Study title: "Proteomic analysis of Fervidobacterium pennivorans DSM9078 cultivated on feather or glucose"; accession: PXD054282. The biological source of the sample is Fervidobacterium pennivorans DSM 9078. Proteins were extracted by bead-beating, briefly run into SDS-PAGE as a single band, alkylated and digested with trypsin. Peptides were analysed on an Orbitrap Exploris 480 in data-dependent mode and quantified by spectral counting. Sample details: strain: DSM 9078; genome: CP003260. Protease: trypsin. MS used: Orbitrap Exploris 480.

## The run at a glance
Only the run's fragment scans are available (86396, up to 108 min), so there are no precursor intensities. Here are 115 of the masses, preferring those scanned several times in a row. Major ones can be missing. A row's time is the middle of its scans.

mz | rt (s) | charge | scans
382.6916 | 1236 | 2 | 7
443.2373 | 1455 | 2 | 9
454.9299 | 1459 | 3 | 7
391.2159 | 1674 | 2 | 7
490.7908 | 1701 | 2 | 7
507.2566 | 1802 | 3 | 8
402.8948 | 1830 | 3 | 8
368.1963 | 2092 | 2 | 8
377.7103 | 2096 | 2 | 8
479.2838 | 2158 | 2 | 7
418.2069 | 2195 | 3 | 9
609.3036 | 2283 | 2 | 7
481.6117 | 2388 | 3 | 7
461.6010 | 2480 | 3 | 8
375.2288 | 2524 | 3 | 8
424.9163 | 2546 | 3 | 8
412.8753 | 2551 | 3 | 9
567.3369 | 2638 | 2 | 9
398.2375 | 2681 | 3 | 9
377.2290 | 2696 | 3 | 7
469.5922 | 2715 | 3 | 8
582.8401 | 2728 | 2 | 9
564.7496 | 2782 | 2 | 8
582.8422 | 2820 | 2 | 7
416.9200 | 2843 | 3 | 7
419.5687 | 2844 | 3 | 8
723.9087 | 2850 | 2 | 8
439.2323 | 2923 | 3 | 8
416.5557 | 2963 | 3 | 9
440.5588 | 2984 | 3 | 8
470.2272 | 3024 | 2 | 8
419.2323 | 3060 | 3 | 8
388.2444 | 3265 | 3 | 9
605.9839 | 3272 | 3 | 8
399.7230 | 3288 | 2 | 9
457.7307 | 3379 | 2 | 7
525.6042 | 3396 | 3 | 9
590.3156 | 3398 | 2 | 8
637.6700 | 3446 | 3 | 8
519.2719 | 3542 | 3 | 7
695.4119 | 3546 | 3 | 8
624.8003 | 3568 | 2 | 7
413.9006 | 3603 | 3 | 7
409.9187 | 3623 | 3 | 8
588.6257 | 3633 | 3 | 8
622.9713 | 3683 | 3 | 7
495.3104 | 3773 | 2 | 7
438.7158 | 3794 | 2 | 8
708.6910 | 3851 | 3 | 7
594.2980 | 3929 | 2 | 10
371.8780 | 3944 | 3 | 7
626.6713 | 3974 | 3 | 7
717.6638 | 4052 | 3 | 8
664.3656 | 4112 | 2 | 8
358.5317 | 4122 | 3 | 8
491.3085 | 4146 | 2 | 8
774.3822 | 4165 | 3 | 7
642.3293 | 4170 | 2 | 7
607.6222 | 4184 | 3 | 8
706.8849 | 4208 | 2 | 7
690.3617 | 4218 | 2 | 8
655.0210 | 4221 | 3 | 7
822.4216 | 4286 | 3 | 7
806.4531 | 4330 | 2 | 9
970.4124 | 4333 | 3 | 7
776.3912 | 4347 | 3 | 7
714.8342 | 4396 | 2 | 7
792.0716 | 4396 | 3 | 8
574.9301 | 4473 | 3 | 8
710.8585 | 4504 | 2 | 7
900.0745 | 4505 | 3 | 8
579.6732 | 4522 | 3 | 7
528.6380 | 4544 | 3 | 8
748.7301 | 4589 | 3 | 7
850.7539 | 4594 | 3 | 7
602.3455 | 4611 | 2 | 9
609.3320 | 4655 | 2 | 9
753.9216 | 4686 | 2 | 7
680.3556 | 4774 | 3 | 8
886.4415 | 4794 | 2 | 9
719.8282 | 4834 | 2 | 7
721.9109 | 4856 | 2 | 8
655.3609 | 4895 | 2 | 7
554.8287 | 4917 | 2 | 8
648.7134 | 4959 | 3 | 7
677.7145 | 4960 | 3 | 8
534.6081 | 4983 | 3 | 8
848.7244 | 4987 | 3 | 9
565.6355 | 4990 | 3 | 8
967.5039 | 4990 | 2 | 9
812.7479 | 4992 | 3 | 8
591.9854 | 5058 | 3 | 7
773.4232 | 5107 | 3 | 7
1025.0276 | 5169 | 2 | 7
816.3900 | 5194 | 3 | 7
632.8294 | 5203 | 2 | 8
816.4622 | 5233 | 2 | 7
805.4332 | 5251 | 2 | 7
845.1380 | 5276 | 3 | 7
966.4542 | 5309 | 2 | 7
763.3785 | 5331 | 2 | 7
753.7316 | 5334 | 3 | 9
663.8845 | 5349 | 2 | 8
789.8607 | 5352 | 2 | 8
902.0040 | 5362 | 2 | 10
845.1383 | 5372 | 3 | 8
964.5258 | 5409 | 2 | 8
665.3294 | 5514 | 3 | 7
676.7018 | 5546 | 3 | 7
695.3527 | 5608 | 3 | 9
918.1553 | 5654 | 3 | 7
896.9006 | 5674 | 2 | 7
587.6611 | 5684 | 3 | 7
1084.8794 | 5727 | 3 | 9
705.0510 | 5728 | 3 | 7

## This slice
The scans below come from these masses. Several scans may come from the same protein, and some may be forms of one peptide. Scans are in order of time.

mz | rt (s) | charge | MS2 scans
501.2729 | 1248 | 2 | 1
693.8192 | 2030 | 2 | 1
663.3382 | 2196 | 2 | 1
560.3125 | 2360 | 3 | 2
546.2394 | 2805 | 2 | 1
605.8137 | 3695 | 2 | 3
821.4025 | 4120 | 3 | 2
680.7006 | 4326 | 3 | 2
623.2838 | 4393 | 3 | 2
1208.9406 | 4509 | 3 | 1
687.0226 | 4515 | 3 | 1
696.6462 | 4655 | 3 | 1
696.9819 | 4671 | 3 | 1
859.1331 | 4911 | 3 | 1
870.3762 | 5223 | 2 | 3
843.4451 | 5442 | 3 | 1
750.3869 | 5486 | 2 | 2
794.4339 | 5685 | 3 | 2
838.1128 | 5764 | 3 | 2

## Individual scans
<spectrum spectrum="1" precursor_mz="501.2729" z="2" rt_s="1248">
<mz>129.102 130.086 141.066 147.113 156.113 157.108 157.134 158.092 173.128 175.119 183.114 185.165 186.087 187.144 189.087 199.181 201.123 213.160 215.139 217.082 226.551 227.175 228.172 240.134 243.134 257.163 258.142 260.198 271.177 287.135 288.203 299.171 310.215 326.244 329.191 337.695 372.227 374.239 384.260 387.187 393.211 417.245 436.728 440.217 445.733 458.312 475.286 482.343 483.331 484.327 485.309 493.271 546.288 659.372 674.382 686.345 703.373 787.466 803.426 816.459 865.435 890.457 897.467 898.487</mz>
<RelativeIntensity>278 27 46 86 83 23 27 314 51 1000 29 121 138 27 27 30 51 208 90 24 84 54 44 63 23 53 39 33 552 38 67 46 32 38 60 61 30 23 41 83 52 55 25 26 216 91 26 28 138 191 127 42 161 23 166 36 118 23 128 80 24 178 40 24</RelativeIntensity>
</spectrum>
Candidates, best first:
1) NAINNTNLK, very likely
Source protein: Transketolase (Ferpe_1960, H9UER5)
Labelled peaks:
m/z 147.11: y1
m/z 260.20: y2
m/z 374.24: y3
m/z 475.29: y4
m/z 703.37: y6
m/z 816.46: y7
m/z 186.09: b2
m/z 299.17: b3
m/z 129.10: y1-18
m/z 130.09: y1-17
m/z 686.35: y6-17
m/z 158.09: a2
m/z 271.18: a3

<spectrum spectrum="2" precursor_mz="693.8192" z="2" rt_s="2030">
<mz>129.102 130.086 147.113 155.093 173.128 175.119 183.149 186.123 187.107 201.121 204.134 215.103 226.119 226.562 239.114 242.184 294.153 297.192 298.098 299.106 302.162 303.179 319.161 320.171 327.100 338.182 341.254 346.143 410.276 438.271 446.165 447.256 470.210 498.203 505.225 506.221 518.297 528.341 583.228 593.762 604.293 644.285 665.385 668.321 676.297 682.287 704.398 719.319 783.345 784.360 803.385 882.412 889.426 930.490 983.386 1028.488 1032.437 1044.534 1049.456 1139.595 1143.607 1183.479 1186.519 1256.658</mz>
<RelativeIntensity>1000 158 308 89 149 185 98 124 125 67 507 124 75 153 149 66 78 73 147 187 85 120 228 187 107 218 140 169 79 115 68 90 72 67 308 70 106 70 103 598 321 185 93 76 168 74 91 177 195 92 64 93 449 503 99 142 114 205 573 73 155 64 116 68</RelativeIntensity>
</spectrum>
Candidates, best first:
1) VTHC[Carbamidomethyl]GIDVGEDGK, near certain
Source protein: Transketolase (Ferpe_1960, H9UER5)
Labelled peaks:
m/z 147.11: y1
m/z 204.13: y2
m/z 319.16: y3
m/z 505.23: y5
m/z 604.29: y6
m/z 719.32: y7
m/z 889.43: y9
m/z 1049.46: y10
m/z 1186.52: y11
m/z 593.76: y11(2+)
m/z 644.29: y12(2+)
m/z 201.12: b2
m/z 338.18: b3
m/z 668.32: b6
m/z 783.35: b7
m/z 882.41: b8
m/z 129.10: y1-18
m/z 130.09: y1-17
m/z 186.12: y2-18
m/z 187.11: y2-17
m/z 1032.44: y10-17
m/z 320.17: b3-18
m/z 173.13: a2
m/z 215.10: int(DV)
m/z 239.11: int(TH)
m/z 298.10: int(HC[Carbamidomethyl])

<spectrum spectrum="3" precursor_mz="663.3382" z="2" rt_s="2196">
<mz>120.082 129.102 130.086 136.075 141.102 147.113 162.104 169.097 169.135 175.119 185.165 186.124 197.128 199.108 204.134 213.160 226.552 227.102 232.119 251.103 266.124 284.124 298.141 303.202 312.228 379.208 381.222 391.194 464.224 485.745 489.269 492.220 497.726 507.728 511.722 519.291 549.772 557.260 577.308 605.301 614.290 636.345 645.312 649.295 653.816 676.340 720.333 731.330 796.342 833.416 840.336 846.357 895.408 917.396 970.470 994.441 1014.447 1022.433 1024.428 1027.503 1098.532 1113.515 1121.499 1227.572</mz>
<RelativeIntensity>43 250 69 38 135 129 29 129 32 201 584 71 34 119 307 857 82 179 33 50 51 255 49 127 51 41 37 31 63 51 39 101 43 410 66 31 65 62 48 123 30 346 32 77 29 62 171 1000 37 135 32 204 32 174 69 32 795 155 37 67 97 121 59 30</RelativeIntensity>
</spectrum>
Candidates, best first:
1) VIVPADPNQ[Deamidated]TDR, toss-up
2) VIVPADPN[Deamidated]QTDR, toss-up
Source protein: Transketolase (Ferpe_1960, H9UER5)
Labelled peaks, assuming the first:
m/z 175.12: y1
m/z 391.19: y3
m/z 731.33: y6
m/z 846.36: y7
m/z 917.40: y8
m/z 1014.45: y9
m/z 507.73: y9(2+)
m/z 1113.52: y10
m/z 557.26: y10(2+)
m/z 213.16: b2
m/z 312.23: b3
m/z 185.17: a2
m/z 141.10: int(PA-28)
m/z 169.10: int(PA)
m/z 169.14: int(VP-28)
m/z 197.13: int(VP)
m/z 284.12: int(PAD)

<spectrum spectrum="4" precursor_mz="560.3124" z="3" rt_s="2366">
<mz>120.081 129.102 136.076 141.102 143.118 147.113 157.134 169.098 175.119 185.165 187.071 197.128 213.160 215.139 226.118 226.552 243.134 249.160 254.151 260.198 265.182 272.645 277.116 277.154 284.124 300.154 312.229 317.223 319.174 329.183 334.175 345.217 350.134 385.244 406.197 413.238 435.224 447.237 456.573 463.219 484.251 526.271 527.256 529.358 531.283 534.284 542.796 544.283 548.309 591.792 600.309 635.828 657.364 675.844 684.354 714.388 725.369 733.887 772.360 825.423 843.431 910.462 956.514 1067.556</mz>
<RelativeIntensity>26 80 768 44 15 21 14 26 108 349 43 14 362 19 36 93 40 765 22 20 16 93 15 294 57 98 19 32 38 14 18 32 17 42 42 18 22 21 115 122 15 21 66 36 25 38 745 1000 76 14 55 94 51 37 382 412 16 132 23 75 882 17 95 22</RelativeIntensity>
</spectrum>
Candidates, best first:
1) VIVPADPNQTDRVVR, near certain
Source protein: Transketolase (Ferpe_1960, H9UER5)
Labelled peaks:
m/z 175.12: y1
m/z 529.36: y4
m/z 265.18: y4(2+)
m/z 542.80: y9(2+)
m/z 600.31: y10(2+)
m/z 635.83: y11(2+)
m/z 684.35: y12(2+)
m/z 456.57: y12(3+)
m/z 733.89: y13(2+)
m/z 213.16: b2
m/z 312.23: b3
m/z 1067.56: y9-17
m/z 534.28: y9-17(2+)
m/z 591.79: y10-17(2+)
m/z 675.84: y12-17(2+)
m/z 725.37: y13-17(2+)
m/z 185.17: a2
m/z 284.12: int(PAD)
Likely also present: YLEGIPQGSR (2+, m/z 560.29): b2 277.15, y3 319.17, b3 406.20, b4 463.22, y5 544.28, y6 657.36, y7 714.39, y8 843.43, y9 956.51

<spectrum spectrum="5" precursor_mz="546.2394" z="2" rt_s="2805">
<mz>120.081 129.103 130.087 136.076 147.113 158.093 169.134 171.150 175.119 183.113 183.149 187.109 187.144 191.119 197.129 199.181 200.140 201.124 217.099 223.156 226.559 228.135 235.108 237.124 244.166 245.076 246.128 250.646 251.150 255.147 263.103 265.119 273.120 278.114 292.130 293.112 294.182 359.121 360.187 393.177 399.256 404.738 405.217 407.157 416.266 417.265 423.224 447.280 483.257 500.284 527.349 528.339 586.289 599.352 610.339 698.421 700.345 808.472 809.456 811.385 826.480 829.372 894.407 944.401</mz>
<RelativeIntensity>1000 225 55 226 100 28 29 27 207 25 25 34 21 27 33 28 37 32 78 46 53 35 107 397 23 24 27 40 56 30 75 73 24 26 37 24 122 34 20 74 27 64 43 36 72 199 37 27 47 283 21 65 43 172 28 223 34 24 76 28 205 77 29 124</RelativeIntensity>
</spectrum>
Candidates, best first:
1) FDENYEFK, near certain
Source protein: Transketolase (Ferpe_1960, H9UER5)
Labelled peaks:
m/z 147.11: y1
m/z 294.18: y2
m/z 423.22: y3
m/z 586.29: y4
m/z 829.37: y6
m/z 944.40: y7
m/z 263.10: b2
m/z 129.10: y1-18
m/z 130.09: y1-17
m/z 405.22: y3-18
m/z 235.11: a2
m/z 359.12: int(DEN)
m/z 407.16: int(ENY)
m/z 120.08: immonium F
m/z 136.08: immonium Y

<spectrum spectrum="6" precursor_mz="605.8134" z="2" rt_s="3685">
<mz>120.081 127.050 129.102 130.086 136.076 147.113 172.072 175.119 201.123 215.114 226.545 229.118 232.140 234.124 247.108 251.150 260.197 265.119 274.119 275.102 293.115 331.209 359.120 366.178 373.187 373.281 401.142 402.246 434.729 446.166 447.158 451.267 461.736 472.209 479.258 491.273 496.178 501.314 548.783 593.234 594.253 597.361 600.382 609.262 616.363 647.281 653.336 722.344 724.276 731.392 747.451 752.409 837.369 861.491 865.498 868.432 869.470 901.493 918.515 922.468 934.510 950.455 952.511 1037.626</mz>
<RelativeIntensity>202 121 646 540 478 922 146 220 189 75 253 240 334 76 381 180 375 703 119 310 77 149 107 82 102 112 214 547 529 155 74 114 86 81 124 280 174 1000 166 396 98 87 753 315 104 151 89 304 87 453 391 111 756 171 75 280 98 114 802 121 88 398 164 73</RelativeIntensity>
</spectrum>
Candidates, best first:
1) EYGNFVVAVGR, near certain
Source protein: Transketolase (Ferpe_1960, H9UER5)
Labelled peaks:
m/z 175.12: y1
m/z 232.14: y2
m/z 331.21: y3
m/z 402.25: y4
m/z 501.31: y5
m/z 600.38: y6
m/z 747.45: y7
m/z 861.49: y8
m/z 918.52: y9
m/z 293.12: b2
m/z 215.11: y2-17
m/z 901.49: y9-17
m/z 275.10: b2-18
m/z 446.17: b4-18
m/z 593.23: b5-18
m/z 265.12: a2
m/z 172.07: int(GN)
m/z 120.08: immonium F
m/z 136.08: immonium Y

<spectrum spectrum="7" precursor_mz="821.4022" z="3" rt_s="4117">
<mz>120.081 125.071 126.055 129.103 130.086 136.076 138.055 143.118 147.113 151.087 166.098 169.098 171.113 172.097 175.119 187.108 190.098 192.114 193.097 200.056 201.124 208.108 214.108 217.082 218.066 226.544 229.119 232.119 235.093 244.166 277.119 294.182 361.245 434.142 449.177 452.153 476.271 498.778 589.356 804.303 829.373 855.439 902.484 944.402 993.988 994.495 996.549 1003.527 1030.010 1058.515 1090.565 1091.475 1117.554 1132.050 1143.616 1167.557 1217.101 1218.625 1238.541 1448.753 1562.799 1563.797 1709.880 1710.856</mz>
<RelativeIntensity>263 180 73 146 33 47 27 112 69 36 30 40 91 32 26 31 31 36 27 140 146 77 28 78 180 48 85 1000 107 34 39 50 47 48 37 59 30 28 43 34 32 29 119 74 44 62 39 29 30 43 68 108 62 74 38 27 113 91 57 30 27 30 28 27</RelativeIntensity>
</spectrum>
Compared with scan 5, this peptide measures about 1370.72 Da heavier. Shared peaks include scan 5's y1, y2, y6 and y7.
Candidates, best first:
1) VEPIRKEDGSLFFDENYEFK, very likely
Source protein: Transketolase (Ferpe_1960, H9UER5)
Labelled peaks:
m/z 147.11: y1
m/z 294.18: y2
m/z 829.37: y6
m/z 944.40: y7
m/z 1091.48: y8
m/z 1238.54: y9
m/z 1117.55: y18(2+)
m/z 229.12: b2
m/z 129.10: y1-18
m/z 130.09: y1-17
m/z 201.12: a2
m/z 120.08: immonium F
m/z 136.08: immonium Y

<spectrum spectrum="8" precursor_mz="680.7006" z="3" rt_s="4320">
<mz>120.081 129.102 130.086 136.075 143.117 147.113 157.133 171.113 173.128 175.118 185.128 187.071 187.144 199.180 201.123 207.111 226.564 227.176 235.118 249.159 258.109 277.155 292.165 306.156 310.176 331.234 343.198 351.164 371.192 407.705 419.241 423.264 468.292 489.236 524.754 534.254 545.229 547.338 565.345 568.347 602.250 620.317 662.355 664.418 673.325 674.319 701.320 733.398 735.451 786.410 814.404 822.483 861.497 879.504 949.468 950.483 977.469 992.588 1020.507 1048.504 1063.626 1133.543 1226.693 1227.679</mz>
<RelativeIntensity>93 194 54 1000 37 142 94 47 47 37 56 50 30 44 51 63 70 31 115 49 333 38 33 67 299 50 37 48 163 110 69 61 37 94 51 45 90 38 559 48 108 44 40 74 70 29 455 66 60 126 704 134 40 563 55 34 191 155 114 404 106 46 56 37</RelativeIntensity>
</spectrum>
Candidates, best first:
1) RDGTDGVIYAIGSAVPHALK, near certain
Source protein: Transketolase (Ferpe_1960, H9UER5)
Labelled peaks:
m/z 147.11: y1
m/z 331.23: y3
m/z 468.29: y4
m/z 565.35: y5
m/z 664.42: y6
m/z 735.45: y7
m/z 822.48: y8
m/z 879.50: y9
m/z 992.59: y10
m/z 1063.63: y11
m/z 1226.69: y12
m/z 545.23: b5
m/z 602.25: b6
m/z 701.32: b7
m/z 351.16: b7(2+)
m/z 814.40: b8
m/z 407.71: b8(2+)
m/z 977.47: b9
m/z 489.24: b9(2+)
m/z 1048.50: b10
m/z 524.75: b10(2+)
m/z 129.10: y1-18
m/z 130.09: y1-17
m/z 861.50: y9-18
m/z 673.33: a7
m/z 786.41: a8
m/z 949.47: a9
m/z 1020.51: a10
m/z 143.12: int(IG-28)
m/z 157.13: int(AI-28)
m/z 171.11: int(IG)
m/z 185.13: int(AI)
m/z 235.12: int(PH)
m/z 249.16: int(IY-28)
m/z 277.16: int(IY)
m/z 306.16: int(PHA)
m/z 419.24: int(PHAL)
m/z 136.08: immonium Y

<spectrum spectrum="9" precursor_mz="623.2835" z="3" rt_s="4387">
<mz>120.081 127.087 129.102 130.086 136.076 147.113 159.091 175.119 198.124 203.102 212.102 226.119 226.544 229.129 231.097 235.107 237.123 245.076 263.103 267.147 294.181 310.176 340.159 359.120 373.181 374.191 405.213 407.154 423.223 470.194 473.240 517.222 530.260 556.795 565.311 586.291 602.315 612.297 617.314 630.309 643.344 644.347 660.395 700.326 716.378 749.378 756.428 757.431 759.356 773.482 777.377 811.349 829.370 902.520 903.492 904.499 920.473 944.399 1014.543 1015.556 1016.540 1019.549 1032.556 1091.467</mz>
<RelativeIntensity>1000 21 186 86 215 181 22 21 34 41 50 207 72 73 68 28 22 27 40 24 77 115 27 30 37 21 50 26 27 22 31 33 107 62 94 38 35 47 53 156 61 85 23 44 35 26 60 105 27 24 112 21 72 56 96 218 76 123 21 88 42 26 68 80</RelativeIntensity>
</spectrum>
Relative to scan 7, this peptide measures about 594.36 Da lighter. Recurring here: that scan's y1, y2, y6, y7 and y8.
Candidates, best first:
1) KEDGSLFFDENYEFK, near certain
Source protein: Transketolase (Ferpe_1960, H9UER5)
Labelled peaks:
m/z 147.11: y1
m/z 294.18: y2
m/z 423.22: y3
m/z 586.29: y4
m/z 700.33: y5
m/z 829.37: y6
m/z 944.40: y7
m/z 1091.47: y8
m/z 517.22: b5
m/z 630.31: b6
m/z 777.38: b7
m/z 129.10: y1-18
m/z 130.09: y1-17
m/z 405.21: y3-18
m/z 612.30: b6-18
m/z 602.32: a6
m/z 749.38: a7
m/z 235.11: int(FD-28)
m/z 245.08: int(ED)
m/z 263.10: int(FD)
m/z 359.12: int(DEN)
m/z 407.15: int(ENY)
m/z 120.08: immonium F
m/z 136.08: immonium Y

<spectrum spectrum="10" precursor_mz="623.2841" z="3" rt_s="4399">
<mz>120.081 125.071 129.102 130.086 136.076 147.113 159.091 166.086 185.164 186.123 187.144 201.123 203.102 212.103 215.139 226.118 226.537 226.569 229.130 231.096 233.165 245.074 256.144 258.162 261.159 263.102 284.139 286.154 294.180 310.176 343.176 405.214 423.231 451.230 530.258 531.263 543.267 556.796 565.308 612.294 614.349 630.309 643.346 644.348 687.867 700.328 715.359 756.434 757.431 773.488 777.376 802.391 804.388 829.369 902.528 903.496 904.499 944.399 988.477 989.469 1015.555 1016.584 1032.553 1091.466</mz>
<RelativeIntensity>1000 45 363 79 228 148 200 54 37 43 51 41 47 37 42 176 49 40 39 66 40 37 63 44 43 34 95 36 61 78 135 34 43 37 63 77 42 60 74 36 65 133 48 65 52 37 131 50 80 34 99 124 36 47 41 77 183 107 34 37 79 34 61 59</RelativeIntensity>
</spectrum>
Same precursor as scan 9 and at about the same time. The peaks in common include that scan's b6, b7, y1, y2, y5, y6, y7 and y8.
Candidates, best first:
1) KEDGSLFFDENYEFK, near certain
Source protein: Transketolase (Ferpe_1960, H9UER5)
Labelled peaks:
m/z 147.11: y1
m/z 294.18: y2
m/z 700.33: y5
m/z 829.37: y6
m/z 944.40: y7
m/z 1091.47: y8
m/z 630.31: b6
m/z 777.38: b7
m/z 129.10: y1-18
m/z 130.09: y1-17
m/z 405.21: y3-18
m/z 612.29: b6-18
m/z 120.08: immonium F
m/z 136.08: immonium Y

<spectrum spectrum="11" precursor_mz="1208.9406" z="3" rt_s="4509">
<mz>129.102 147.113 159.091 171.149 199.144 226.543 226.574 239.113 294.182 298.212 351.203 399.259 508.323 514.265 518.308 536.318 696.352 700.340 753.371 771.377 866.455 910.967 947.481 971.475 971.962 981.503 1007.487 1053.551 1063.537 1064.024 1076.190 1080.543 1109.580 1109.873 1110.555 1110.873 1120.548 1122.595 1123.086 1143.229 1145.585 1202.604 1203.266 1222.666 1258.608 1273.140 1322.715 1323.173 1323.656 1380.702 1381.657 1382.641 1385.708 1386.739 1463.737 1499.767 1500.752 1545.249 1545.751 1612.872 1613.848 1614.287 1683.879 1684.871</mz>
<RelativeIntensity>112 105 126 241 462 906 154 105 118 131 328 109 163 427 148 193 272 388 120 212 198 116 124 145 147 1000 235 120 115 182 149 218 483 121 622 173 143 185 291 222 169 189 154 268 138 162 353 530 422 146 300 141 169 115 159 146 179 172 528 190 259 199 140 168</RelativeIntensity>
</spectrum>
Candidates, best first:
1) VVVTHC[Carbamidomethyl]GIDVGEDGKTHHALNYIGAPLAWYGFK, near certain
Source protein: Transketolase (Ferpe_1960, H9UER5)
Labelled peaks:
m/z 147.11: y1
m/z 294.18: y2
m/z 351.20: y3
m/z 514.27: y4
m/z 700.34: y5
m/z 771.38: y6
m/z 981.50: y8
m/z 1109.58: y10
m/z 1222.67: y11
m/z 1385.71: y12
m/z 1499.77: y13
m/z 1612.87: y14
m/z 1683.88: y15
m/z 910.97: y16(2+)
m/z 1122.60: y20(2+)
m/z 1273.14: y23(2+)
m/z 1545.25: y28(2+)
m/z 1109.87: y30(3+)
m/z 199.14: b2
m/z 298.21: b3
m/z 399.26: b4
m/z 536.32: b5
m/z 696.35: b6
m/z 753.37: b7
m/z 866.46: b8
m/z 1080.54: b10
m/z 1381.66: b13
m/z 971.48: b18(2+)
m/z 1063.54: b20(2+)
m/z 1120.55: b21(2+)
m/z 1258.61: b23(2+)
m/z 129.10: y1-18
m/z 518.31: b5-18
m/z 171.15: a2
m/z 508.32: a5
m/z 1203.27: parent-17(3+)
m/z 239.11: int(TH)
m/z 159.09: immonium W
m/z 1545.75: y28(2+)+i
m/z 1684.87: y15+i

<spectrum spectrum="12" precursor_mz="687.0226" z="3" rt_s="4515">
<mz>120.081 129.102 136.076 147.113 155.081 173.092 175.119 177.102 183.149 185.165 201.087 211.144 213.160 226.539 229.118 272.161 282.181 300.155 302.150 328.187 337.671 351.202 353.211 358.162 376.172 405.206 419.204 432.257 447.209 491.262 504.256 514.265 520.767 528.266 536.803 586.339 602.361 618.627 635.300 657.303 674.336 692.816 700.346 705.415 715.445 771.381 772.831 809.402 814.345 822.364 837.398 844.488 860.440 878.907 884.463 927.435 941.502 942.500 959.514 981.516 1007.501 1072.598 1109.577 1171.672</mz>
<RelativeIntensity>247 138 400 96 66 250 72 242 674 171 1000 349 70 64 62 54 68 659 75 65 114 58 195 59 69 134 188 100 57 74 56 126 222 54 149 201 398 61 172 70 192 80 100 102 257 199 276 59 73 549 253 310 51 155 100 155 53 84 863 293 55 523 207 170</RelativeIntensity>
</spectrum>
Relative to scan 11, the neutral mass is about 1565.75 Da lighter. Recurring here: that scan's y1, y3, y4, y5, y6, y8 and y10. Shifted by that mass, divided by the ion's charge: scan 11's b21(2+) to 337.67 (b6(2+) here).
Candidates, best first:
1) THHALNYIGAPLAWYGFK, near certain
Source protein: Transketolase (Ferpe_1960, H9UER5)
Labelled peaks:
m/z 147.11: y1
m/z 351.20: y3
m/z 514.27: y4
m/z 700.35: y5
m/z 771.38: y6
m/z 884.46: y7
m/z 981.52: y8
m/z 491.26: y8(2+)
m/z 1109.58: y10
m/z 376.17: b3
m/z 447.21: b4
m/z 674.34: b6
m/z 337.67: b6(2+)
m/z 837.40: b7
m/z 419.20: b7(2+)
m/z 1007.50: b9
m/z 504.26: b9(2+)
m/z 129.10: y1-18
m/z 358.16: b3-18
m/z 657.30: b6-17
m/z 809.40: a7
m/z 282.18: int(APL)
m/z 120.08: immonium F
m/z 136.08: immonium Y

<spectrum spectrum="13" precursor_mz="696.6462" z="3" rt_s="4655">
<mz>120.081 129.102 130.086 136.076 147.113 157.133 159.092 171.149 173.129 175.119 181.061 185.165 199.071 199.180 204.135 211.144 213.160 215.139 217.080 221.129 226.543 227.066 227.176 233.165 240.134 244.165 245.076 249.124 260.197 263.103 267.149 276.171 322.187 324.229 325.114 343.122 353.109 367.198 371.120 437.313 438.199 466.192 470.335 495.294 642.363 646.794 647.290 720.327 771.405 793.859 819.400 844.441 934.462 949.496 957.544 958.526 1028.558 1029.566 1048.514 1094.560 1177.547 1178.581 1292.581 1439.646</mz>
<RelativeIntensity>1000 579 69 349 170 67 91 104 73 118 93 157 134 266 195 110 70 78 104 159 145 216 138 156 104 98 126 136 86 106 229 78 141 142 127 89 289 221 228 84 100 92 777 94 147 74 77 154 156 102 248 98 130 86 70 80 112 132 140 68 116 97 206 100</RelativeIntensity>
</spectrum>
Candidates, best first:
1) EDGSLFFDENYEFKYGK, near certain
Source protein: Transketolase (Ferpe_1960, H9UER5)
Labelled peaks:
m/z 147.11: y1
m/z 204.14: y2
m/z 367.20: y3
m/z 495.29: y4
m/z 642.36: y5
m/z 771.41: y6
m/z 934.46: y7
m/z 1048.51: y8
m/z 1177.55: y9
m/z 1292.58: y10
m/z 646.79: y10(2+)
m/z 1439.65: y11
m/z 720.33: y11(2+)
m/z 793.86: y12(2+)
m/z 245.08: b2
m/z 129.10: y1-18
m/z 130.09: y1-17
m/z 227.07: b2-18
m/z 371.12: b4-18
m/z 217.08: a2
m/z 120.08: immonium F
m/z 136.08: immonium Y
m/z 647.29: y10(2+)+i

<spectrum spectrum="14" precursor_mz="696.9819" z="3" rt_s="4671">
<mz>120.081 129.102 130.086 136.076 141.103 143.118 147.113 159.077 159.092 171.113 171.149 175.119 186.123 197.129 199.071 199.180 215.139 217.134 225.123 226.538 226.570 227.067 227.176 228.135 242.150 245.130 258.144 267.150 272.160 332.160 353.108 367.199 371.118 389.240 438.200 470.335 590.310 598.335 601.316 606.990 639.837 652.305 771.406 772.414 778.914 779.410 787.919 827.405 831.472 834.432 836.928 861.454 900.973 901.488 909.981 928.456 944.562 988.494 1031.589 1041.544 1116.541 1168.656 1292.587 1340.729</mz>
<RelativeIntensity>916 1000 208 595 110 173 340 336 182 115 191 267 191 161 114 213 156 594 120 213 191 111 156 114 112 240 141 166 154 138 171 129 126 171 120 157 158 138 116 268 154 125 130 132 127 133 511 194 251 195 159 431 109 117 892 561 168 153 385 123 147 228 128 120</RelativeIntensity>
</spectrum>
Candidates, best first:
1) EDGSLFFDENYEFKYGK via the M+1 peak, likely
Source protein: Transketolase (Ferpe_1960, H9UER5), if the peptide is right
Labelled peaks:
m/z 147.11: y1
m/z 367.20: y3
m/z 771.41: y6
m/z 1292.59: y10
m/z 129.10: y1-18
m/z 130.09: y1-17
m/z 186.12: y2-18
m/z 227.07: b2-18
m/z 371.12: b4-18
m/z 120.08: immonium F
m/z 136.08: immonium Y
m/z 772.41: y6+i

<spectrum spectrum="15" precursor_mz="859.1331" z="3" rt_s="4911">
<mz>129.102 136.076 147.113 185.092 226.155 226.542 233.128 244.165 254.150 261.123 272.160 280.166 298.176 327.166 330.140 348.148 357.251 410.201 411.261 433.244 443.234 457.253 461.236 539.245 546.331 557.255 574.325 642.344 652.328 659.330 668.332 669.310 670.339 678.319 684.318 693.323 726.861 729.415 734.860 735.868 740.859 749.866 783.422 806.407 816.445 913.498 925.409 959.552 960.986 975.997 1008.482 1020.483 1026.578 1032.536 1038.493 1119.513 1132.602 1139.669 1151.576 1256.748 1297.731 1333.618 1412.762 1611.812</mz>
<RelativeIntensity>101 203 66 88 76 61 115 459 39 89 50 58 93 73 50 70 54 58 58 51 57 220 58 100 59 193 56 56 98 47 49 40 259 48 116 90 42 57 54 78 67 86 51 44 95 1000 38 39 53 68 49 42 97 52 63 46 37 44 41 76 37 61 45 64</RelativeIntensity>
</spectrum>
Candidates, best first:
1) DGTDGVIYAIGSAVPHALKAHEILK, toss-up
Source protein: Transketolase (Ferpe_1960, H9UER5), if the peptide is right
Labelled peaks:
m/z 147.11: y1
m/z 1256.75: y11
m/z 959.55: y18(2+)
m/z 129.10: y1-18
m/z 136.08: immonium Y

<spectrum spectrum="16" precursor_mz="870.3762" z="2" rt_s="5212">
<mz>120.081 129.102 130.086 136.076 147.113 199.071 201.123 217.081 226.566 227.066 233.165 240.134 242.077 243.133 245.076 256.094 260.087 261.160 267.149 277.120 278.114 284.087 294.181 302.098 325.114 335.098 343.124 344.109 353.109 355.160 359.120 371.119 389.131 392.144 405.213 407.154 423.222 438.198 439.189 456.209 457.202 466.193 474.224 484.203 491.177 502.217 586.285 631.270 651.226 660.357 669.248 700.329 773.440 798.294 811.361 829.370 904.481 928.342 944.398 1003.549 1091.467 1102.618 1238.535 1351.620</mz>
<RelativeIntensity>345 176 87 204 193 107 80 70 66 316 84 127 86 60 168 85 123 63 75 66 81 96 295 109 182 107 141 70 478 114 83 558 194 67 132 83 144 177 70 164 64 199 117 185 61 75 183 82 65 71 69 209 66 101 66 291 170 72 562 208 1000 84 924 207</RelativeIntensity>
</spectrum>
Compared with scan 9, this peptide measures about 128.09 Da lighter. The peaks in common include that scan's y1, y2, y3, y4, y5, y6, y7 and y8. Moved by the same mass: scan 9's b5 to 389.13 (b4 here), b6 to 502.22 (b5 here).
Candidates, best first:
1) EDGSLFFDENYEFK, near certain
Source protein: Transketolase (Ferpe_1960, H9UER5)
Labelled peaks:
m/z 147.11: y1
m/z 294.18: y2
m/z 423.22: y3
m/z 586.29: y4
m/z 700.33: y5
m/z 829.37: y6
m/z 944.40: y7
m/z 1091.47: y8
m/z 1238.54: y9
m/z 1351.62: y10
m/z 245.08: b2
m/z 302.10: b3
m/z 389.13: b4
m/z 502.22: b5
m/z 129.10: y1-18
m/z 130.09: y1-17
m/z 405.21: y3-18
m/z 811.36: y6-18
m/z 227.07: b2-18
m/z 284.09: b3-18
m/z 371.12: b4-18
m/z 484.20: b5-18
m/z 631.27: b6-18
m/z 217.08: a2
m/z 201.12: int(SL)
m/z 233.17: int(LF-28)
m/z 242.08: int(DGS-18)
m/z 260.09: int(DGS)
m/z 261.16: int(LF)
m/z 277.12: int(EF)
m/z 278.11: int(NY)
m/z 359.12: int(DEN)
m/z 392.14: int(FDE)
m/z 407.15: int(ENY)
m/z 120.08: immonium F
m/z 136.08: immonium Y

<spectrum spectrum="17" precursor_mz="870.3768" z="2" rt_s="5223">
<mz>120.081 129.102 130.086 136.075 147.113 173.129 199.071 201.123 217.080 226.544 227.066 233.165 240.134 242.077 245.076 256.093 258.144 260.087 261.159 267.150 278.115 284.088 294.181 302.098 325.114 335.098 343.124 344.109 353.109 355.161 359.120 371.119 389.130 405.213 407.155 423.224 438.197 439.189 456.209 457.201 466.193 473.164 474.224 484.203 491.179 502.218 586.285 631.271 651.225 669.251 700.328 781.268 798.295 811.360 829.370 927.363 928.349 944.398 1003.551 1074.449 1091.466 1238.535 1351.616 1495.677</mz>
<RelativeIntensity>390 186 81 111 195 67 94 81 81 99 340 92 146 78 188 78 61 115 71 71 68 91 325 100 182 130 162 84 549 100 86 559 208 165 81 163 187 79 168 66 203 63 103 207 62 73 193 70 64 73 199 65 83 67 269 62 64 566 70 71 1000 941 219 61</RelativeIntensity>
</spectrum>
Same precursor as scan 16 and at about the same time. Recurring here: scan 16's y3, y4, y5, y6, y7, y8, y9 and y10.
Candidates, best first:
1) EDGSLFFDENYEFK, near certain
Source protein: Transketolase (Ferpe_1960, H9UER5)
Labelled peaks:
m/z 147.11: y1
m/z 294.18: y2
m/z 423.22: y3
m/z 586.29: y4
m/z 700.33: y5
m/z 829.37: y6
m/z 944.40: y7
m/z 1091.47: y8
m/z 1238.54: y9
m/z 1351.62: y10
m/z 1495.68: y12
m/z 245.08: b2
m/z 302.10: b3
m/z 389.13: b4
m/z 502.22: b5
m/z 129.10: y1-18
m/z 130.09: y1-17
m/z 405.21: y3-18
m/z 811.36: y6-18
m/z 927.36: y7-17
m/z 1074.45: y8-17
m/z 227.07: b2-18
m/z 284.09: b3-18
m/z 371.12: b4-18
m/z 484.20: b5-18
m/z 631.27: b6-18
m/z 217.08: a2
m/z 173.13: int(SL-28)
m/z 201.12: int(SL)
m/z 233.17: int(LF-28)
m/z 240.13: int(GSL-18)
m/z 242.08: int(DGS-18)
m/z 258.14: int(GSL)
m/z 260.09: int(DGS)
m/z 261.16: int(LF)
m/z 278.12: int(NY)
m/z 359.12: int(DEN)
m/z 407.16: int(ENY)
m/z 120.08: immonium F
m/z 136.08: immonium Y

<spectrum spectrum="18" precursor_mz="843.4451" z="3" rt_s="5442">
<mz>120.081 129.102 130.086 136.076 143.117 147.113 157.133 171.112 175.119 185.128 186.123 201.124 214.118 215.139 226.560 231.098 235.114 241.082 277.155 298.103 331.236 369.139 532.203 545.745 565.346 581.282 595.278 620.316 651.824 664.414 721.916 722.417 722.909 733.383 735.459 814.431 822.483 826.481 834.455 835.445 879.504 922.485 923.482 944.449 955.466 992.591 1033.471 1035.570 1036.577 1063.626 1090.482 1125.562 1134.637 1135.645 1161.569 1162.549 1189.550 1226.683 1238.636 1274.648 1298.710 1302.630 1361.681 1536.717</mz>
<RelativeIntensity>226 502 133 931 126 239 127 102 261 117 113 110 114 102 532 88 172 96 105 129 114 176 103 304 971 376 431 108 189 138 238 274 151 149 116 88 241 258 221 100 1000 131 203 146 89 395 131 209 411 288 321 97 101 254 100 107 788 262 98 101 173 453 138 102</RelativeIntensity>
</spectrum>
Relative to scan 8, this peptide measures about 488.23 Da heavier. Shared peaks include scan 8's y5, y6, y7, y8, y9, y10, y11 and y12. Shifted by that mass, divided by the ion's charge: scan 8's b5 to 1033.47 (b9 here), b6 to 1090.48 (b10 here), b7 to 1189.55 (b11 here), b7(2+) to 595.28 (b11(2+) here), b8 to 1302.63 (b12 here).
Candidates, best first:
1) M[Oxidation]DILRDGTDGVIYAIGSAVPHALK, near certain
Source protein: Transketolase (Ferpe_1960, H9UER5)
Labelled peaks:
m/z 147.11: y1
m/z 331.24: y3
m/z 565.35: y5
m/z 664.41: y6
m/z 735.46: y7
m/z 822.48: y8
m/z 879.50: y9
m/z 992.59: y10
m/z 1063.63: y11
m/z 1226.68: y12
m/z 1033.47: b9
m/z 1090.48: b10
m/z 545.75: b10(2+)
m/z 1189.55: b11
m/z 595.28: b11(2+)
m/z 1302.63: b12
m/z 651.82: b12(2+)
m/z 129.10: y1-18
m/z 130.09: y1-17
m/z 1238.64: b12-64
m/z 1274.65: a12
m/z 143.12: int(IG-28)
m/z 157.13: int(AI-28)
m/z 171.11: int(IG)
m/z 185.13: int(AI)
m/z 277.16: int(IY)
m/z 136.08: immonium Y

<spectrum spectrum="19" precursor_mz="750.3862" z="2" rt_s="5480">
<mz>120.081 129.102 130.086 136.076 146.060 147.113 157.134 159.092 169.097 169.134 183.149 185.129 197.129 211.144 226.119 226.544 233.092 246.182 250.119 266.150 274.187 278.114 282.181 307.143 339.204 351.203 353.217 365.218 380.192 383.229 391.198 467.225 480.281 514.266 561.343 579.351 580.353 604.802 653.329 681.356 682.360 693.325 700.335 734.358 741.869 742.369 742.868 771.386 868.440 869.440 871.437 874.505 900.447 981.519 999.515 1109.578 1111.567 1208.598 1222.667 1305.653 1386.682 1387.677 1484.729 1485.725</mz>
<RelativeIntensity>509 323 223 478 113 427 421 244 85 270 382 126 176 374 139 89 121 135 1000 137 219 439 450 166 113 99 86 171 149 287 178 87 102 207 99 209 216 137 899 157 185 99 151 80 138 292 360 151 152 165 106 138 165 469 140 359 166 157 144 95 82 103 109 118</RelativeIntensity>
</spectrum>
Against scan 12, this peptide measures about 559.29 Da lighter. Shared peaks include that scan's y1, y3, y4, y6, y8 and y10. Shifted by that mass: scan 12's b7 to 278.11 (b2 here).
Candidates, best first:
1) NYIGAPLAWYGFK, near certain
Source protein: Transketolase (Ferpe_1960, H9UER5)
Labelled peaks:
m/z 147.11: y1
m/z 351.20: y3
m/z 514.27: y4
m/z 771.39: y6
m/z 981.52: y8
m/z 1109.58: y10
m/z 1222.67: y11
m/z 278.11: b2
m/z 391.20: b3
m/z 129.10: y1-18
m/z 130.09: y1-17
m/z 250.12: a2
m/z 741.87: parent-17(2+)
m/z 226.12: int(GAP)
m/z 282.18: int(APL)
m/z 339.20: int(IGAP)
m/z 353.22: int(APLA)
m/z 120.08: immonium F
m/z 136.08: immonium Y
m/z 159.09: immonium W

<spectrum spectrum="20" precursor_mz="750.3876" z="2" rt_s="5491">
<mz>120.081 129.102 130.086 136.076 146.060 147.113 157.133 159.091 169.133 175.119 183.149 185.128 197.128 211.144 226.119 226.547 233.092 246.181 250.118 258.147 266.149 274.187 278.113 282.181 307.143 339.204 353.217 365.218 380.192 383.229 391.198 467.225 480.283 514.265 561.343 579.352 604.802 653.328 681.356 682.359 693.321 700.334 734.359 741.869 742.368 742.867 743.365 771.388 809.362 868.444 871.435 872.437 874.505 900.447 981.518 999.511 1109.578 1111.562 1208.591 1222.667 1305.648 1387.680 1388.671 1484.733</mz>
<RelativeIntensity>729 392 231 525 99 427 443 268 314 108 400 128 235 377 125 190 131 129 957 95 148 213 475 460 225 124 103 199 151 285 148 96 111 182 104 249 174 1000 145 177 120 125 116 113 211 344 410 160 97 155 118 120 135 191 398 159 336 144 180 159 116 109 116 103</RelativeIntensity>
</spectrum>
The same precursor as scan 19 and at about the same time. Recurring here: that scan's b2, b3, y1, y4, y6, y8, y10 and y11.
Candidates, best first:
1) NYIGAPLAWYGFK, near certain
Source protein: Transketolase (Ferpe_1960, H9UER5)
Labelled peaks:
m/z 147.11: y1
m/z 514.27: y4
m/z 771.39: y6
m/z 981.52: y8
m/z 1109.58: y10
m/z 1222.67: y11
m/z 278.11: b2
m/z 391.20: b3
m/z 129.10: y1-18
m/z 130.09: y1-17
m/z 250.12: a2
m/z 741.87: parent-17(2+)
m/z 226.12: int(GAP)
m/z 282.18: int(APL)
m/z 339.20: int(IGAP)
m/z 353.22: int(APLA)
m/z 120.08: immonium F
m/z 136.08: immonium Y
m/z 159.09: immonium W

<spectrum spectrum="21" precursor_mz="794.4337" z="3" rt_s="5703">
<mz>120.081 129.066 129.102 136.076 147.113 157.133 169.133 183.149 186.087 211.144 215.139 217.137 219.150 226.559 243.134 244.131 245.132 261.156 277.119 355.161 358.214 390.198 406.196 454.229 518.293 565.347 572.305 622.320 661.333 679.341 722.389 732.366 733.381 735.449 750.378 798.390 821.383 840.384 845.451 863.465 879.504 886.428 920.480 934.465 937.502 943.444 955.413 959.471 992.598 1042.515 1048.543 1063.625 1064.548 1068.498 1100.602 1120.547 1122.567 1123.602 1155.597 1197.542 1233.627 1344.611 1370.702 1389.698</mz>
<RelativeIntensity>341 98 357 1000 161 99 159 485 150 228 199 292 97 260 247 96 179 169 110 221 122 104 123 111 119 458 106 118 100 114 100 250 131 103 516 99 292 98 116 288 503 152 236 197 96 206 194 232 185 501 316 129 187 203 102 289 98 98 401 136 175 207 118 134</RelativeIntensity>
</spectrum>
Relative to scan 8, this peptide measures about 341.20 Da heavier. Recurring here: scan 8's y1, y5, y7, y9, y10 and y11. Shifted by that mass: scan 8's b5 to 886.43 (b8 here), b6 to 943.44 (b9 here), b7 to 1042.52 (b10 here), b8 to 1155.60 (b11 here), b10 to 1389.70 (b13 here).
Candidates, best first:
1) DILRDGTDGVIYAIGSAVPHALK, very likely
Source protein: Transketolase (Ferpe_1960, H9UER5)
Labelled peaks:
m/z 147.11: y1
m/z 565.35: y5
m/z 735.45: y7
m/z 879.50: y9
m/z 992.60: y10
m/z 1063.63: y11
m/z 886.43: b8
m/z 943.44: b9
m/z 1042.52: b10
m/z 1155.60: b11
m/z 1389.70: b13
m/z 129.10: y1-18
m/z 136.08: immonium Y

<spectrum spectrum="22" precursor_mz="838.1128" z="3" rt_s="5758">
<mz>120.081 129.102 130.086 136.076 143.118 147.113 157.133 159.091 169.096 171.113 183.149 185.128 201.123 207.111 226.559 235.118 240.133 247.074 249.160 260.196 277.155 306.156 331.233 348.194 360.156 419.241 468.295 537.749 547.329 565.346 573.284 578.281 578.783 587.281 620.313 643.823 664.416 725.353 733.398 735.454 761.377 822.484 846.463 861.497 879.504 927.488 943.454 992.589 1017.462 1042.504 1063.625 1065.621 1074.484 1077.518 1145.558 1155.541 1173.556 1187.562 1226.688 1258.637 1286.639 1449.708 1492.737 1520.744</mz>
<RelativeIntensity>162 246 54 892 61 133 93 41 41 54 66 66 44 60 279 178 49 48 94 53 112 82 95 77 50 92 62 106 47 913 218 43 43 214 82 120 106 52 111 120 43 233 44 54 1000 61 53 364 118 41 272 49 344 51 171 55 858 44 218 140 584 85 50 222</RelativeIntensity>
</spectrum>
Compared with scan 18, the neutral mass is about 16.00 Da lighter. Shared peaks include that scan's y5, y6, y7, y8, y9, y10, y11 and y12. Shifted by that mass, divided by the ion's charge: scan 18's b9 to 1017.46, b10 to 1074.48, b10(2+) to 537.75, b11 to 1173.56, b11(2+) to 587.28.
Candidates, best first:
1) MDILRDGTDGVIYAIGSAVPHALK, near certain
Source protein: Transketolase (Ferpe_1960, H9UER5)
Labelled peaks:
m/z 147.11: y1
m/z 260.20: y2
m/z 331.23: y3
m/z 468.30: y4
m/z 565.35: y5
m/z 664.42: y6
m/z 735.45: y7
m/z 822.48: y8
m/z 879.50: y9
m/z 992.59: y10
m/z 1063.63: y11
m/z 1226.69: y12
m/z 247.07: b2
m/z 360.16: b3
m/z 1017.46: b9
m/z 1074.48: b10
m/z 537.75: b10(2+)
m/z 1173.56: b11
m/z 587.28: b11(2+)
m/z 1286.64: b12
m/z 643.82: b12(2+)
m/z 1449.71: b13
m/z 725.35: b13(2+)
m/z 1520.74: b14
m/z 129.10: y1-18
m/z 130.09: y1-17
m/z 861.50: y9-18
m/z 1155.54: b11-18
m/z 578.28: b11-18(2+)
m/z 1145.56: a11
m/z 1258.64: a12
m/z 1492.74: a14
m/z 143.12: int(IG-28)
m/z 157.13: int(AI-28)
m/z 171.11: int(IG)
m/z 185.13: int(AI)
m/z 235.12: int(PH)
m/z 249.16: int(IY-28)
m/z 277.16: int(IY)
m/z 306.16: int(PHA)
m/z 348.19: int(IYA)
m/z 419.24: int(PHAL)
m/z 136.08: immonium Y
m/z 578.78: b11-18(2+)+i

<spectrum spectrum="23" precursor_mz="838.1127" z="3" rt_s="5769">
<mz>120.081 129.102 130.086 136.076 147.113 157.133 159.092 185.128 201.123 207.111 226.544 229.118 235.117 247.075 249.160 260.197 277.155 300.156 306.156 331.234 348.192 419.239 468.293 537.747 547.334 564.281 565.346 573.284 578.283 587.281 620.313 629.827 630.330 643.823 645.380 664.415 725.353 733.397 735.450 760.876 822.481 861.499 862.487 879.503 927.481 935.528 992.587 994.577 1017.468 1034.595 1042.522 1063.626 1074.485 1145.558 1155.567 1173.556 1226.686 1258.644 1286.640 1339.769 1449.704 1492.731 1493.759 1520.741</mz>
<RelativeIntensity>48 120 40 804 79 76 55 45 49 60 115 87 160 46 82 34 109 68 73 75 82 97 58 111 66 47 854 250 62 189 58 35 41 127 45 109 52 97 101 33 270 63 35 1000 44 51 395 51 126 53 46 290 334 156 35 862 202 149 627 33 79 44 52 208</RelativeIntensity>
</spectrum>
The same precursor as scan 22 and at about the same time. The peaks in common include that scan's y5, y6, y7, y8, y9, y10, y11 and y12.
Candidates, best first:
1) MDILRDGTDGVIYAIGSAVPHALK, near certain
Source protein: Transketolase (Ferpe_1960, H9UER5)
Labelled peaks:
m/z 147.11: y1
m/z 260.20: y2
m/z 331.23: y3
m/z 468.29: y4
m/z 565.35: y5
m/z 664.42: y6
m/z 735.45: y7
m/z 822.48: y8
m/z 879.50: y9
m/z 992.59: y10
m/z 1063.63: y11
m/z 1226.69: y12
m/z 1339.77: y13
m/z 247.08: b2
m/z 1017.47: b9
m/z 1074.49: b10
m/z 537.75: b10(2+)
m/z 1173.56: b11
m/z 587.28: b11(2+)
m/z 1286.64: b12
m/z 643.82: b12(2+)
m/z 1449.70: b13
m/z 725.35: b13(2+)
m/z 1520.74: b14
m/z 760.88: b14(2+)
m/z 129.10: y1-18
m/z 130.09: y1-17
m/z 861.50: y9-18
m/z 1145.56: a11
m/z 1258.64: a12
m/z 157.13: int(AI-28)
m/z 185.13: int(AI)
m/z 201.12: int(DI-28)
m/z 229.12: int(DI)
m/z 235.12: int(PH)
m/z 249.16: int(IY-28)
m/z 277.16: int(IY)
m/z 306.16: int(PHA)
m/z 348.19: int(IYA)
m/z 419.24: int(PHAL)
m/z 136.08: immonium Y

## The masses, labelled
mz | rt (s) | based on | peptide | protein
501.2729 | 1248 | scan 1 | NAINNTNLK | Transketolase (H9UER5)
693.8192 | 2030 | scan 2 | VTHC[Carbamidomethyl]GIDVGEDGK | Transketolase (H9UER5)
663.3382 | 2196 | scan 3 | VIVPADPNQ[Deamidated]TDR (site uncertain) | Transketolase (H9UER5)
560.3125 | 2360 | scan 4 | VIVPADPNQTDRVVR | Transketolase (H9UER5)
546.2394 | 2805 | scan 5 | FDENYEFK | Transketolase (H9UER5)
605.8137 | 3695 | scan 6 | EYGNFVVAVGR | Transketolase (H9UER5)
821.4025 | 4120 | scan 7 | VEPIRKEDGSLFFDENYEFK | Transketolase (H9UER5)
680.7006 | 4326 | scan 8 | RDGTDGVIYAIGSAVPHALK | Transketolase (H9UER5)
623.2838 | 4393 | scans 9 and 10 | KEDGSLFFDENYEFK | Transketolase (H9UER5)
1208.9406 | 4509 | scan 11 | VVVTHC[Carbamidomethyl]GIDVGEDGKTHHALNYIGAPLAWYGFK | Transketolase (H9UER5)
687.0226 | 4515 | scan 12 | THHALNYIGAPLAWYGFK | Transketolase (H9UER5)
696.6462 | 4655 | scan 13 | EDGSLFFDENYEFKYGK | Transketolase (H9UER5)
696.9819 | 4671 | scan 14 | EDGSLFFDENYEFKYGK via the M+1 peak (uncertain) | Transketolase (H9UER5), if the peptide is right
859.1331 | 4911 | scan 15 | DGTDGVIYAIGSAVPHALKAHEILK (uncertain) | Transketolase (H9UER5), if the peptide is right
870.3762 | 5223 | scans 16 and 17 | EDGSLFFDENYEFK | Transketolase (H9UER5)
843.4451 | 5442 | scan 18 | M[Oxidation]DILRDGTDGVIYAIGSAVPHALK | Transketolase (H9UER5)
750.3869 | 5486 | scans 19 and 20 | NYIGAPLAWYGFK | Transketolase (H9UER5)
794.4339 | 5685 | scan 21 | DILRDGTDGVIYAIGSAVPHALK | Transketolase (H9UER5)
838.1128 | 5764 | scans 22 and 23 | MDILRDGTDGVIYAIGSAVPHALK | Transketolase (H9UER5)

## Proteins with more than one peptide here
- Scans 1, 2, 3, 4, 5, 6, 7, 8, 9, 10, 11, 12, 13, 16, 17, 18, 19, 20, 21, 22 and 23: 16 peptides of Transketolase (Ferpe_1960, H9UER5). These scans cover residues 399-455, 460-470 and 473-519 of its 621 residues. Scans 14 and 15 may belong here too.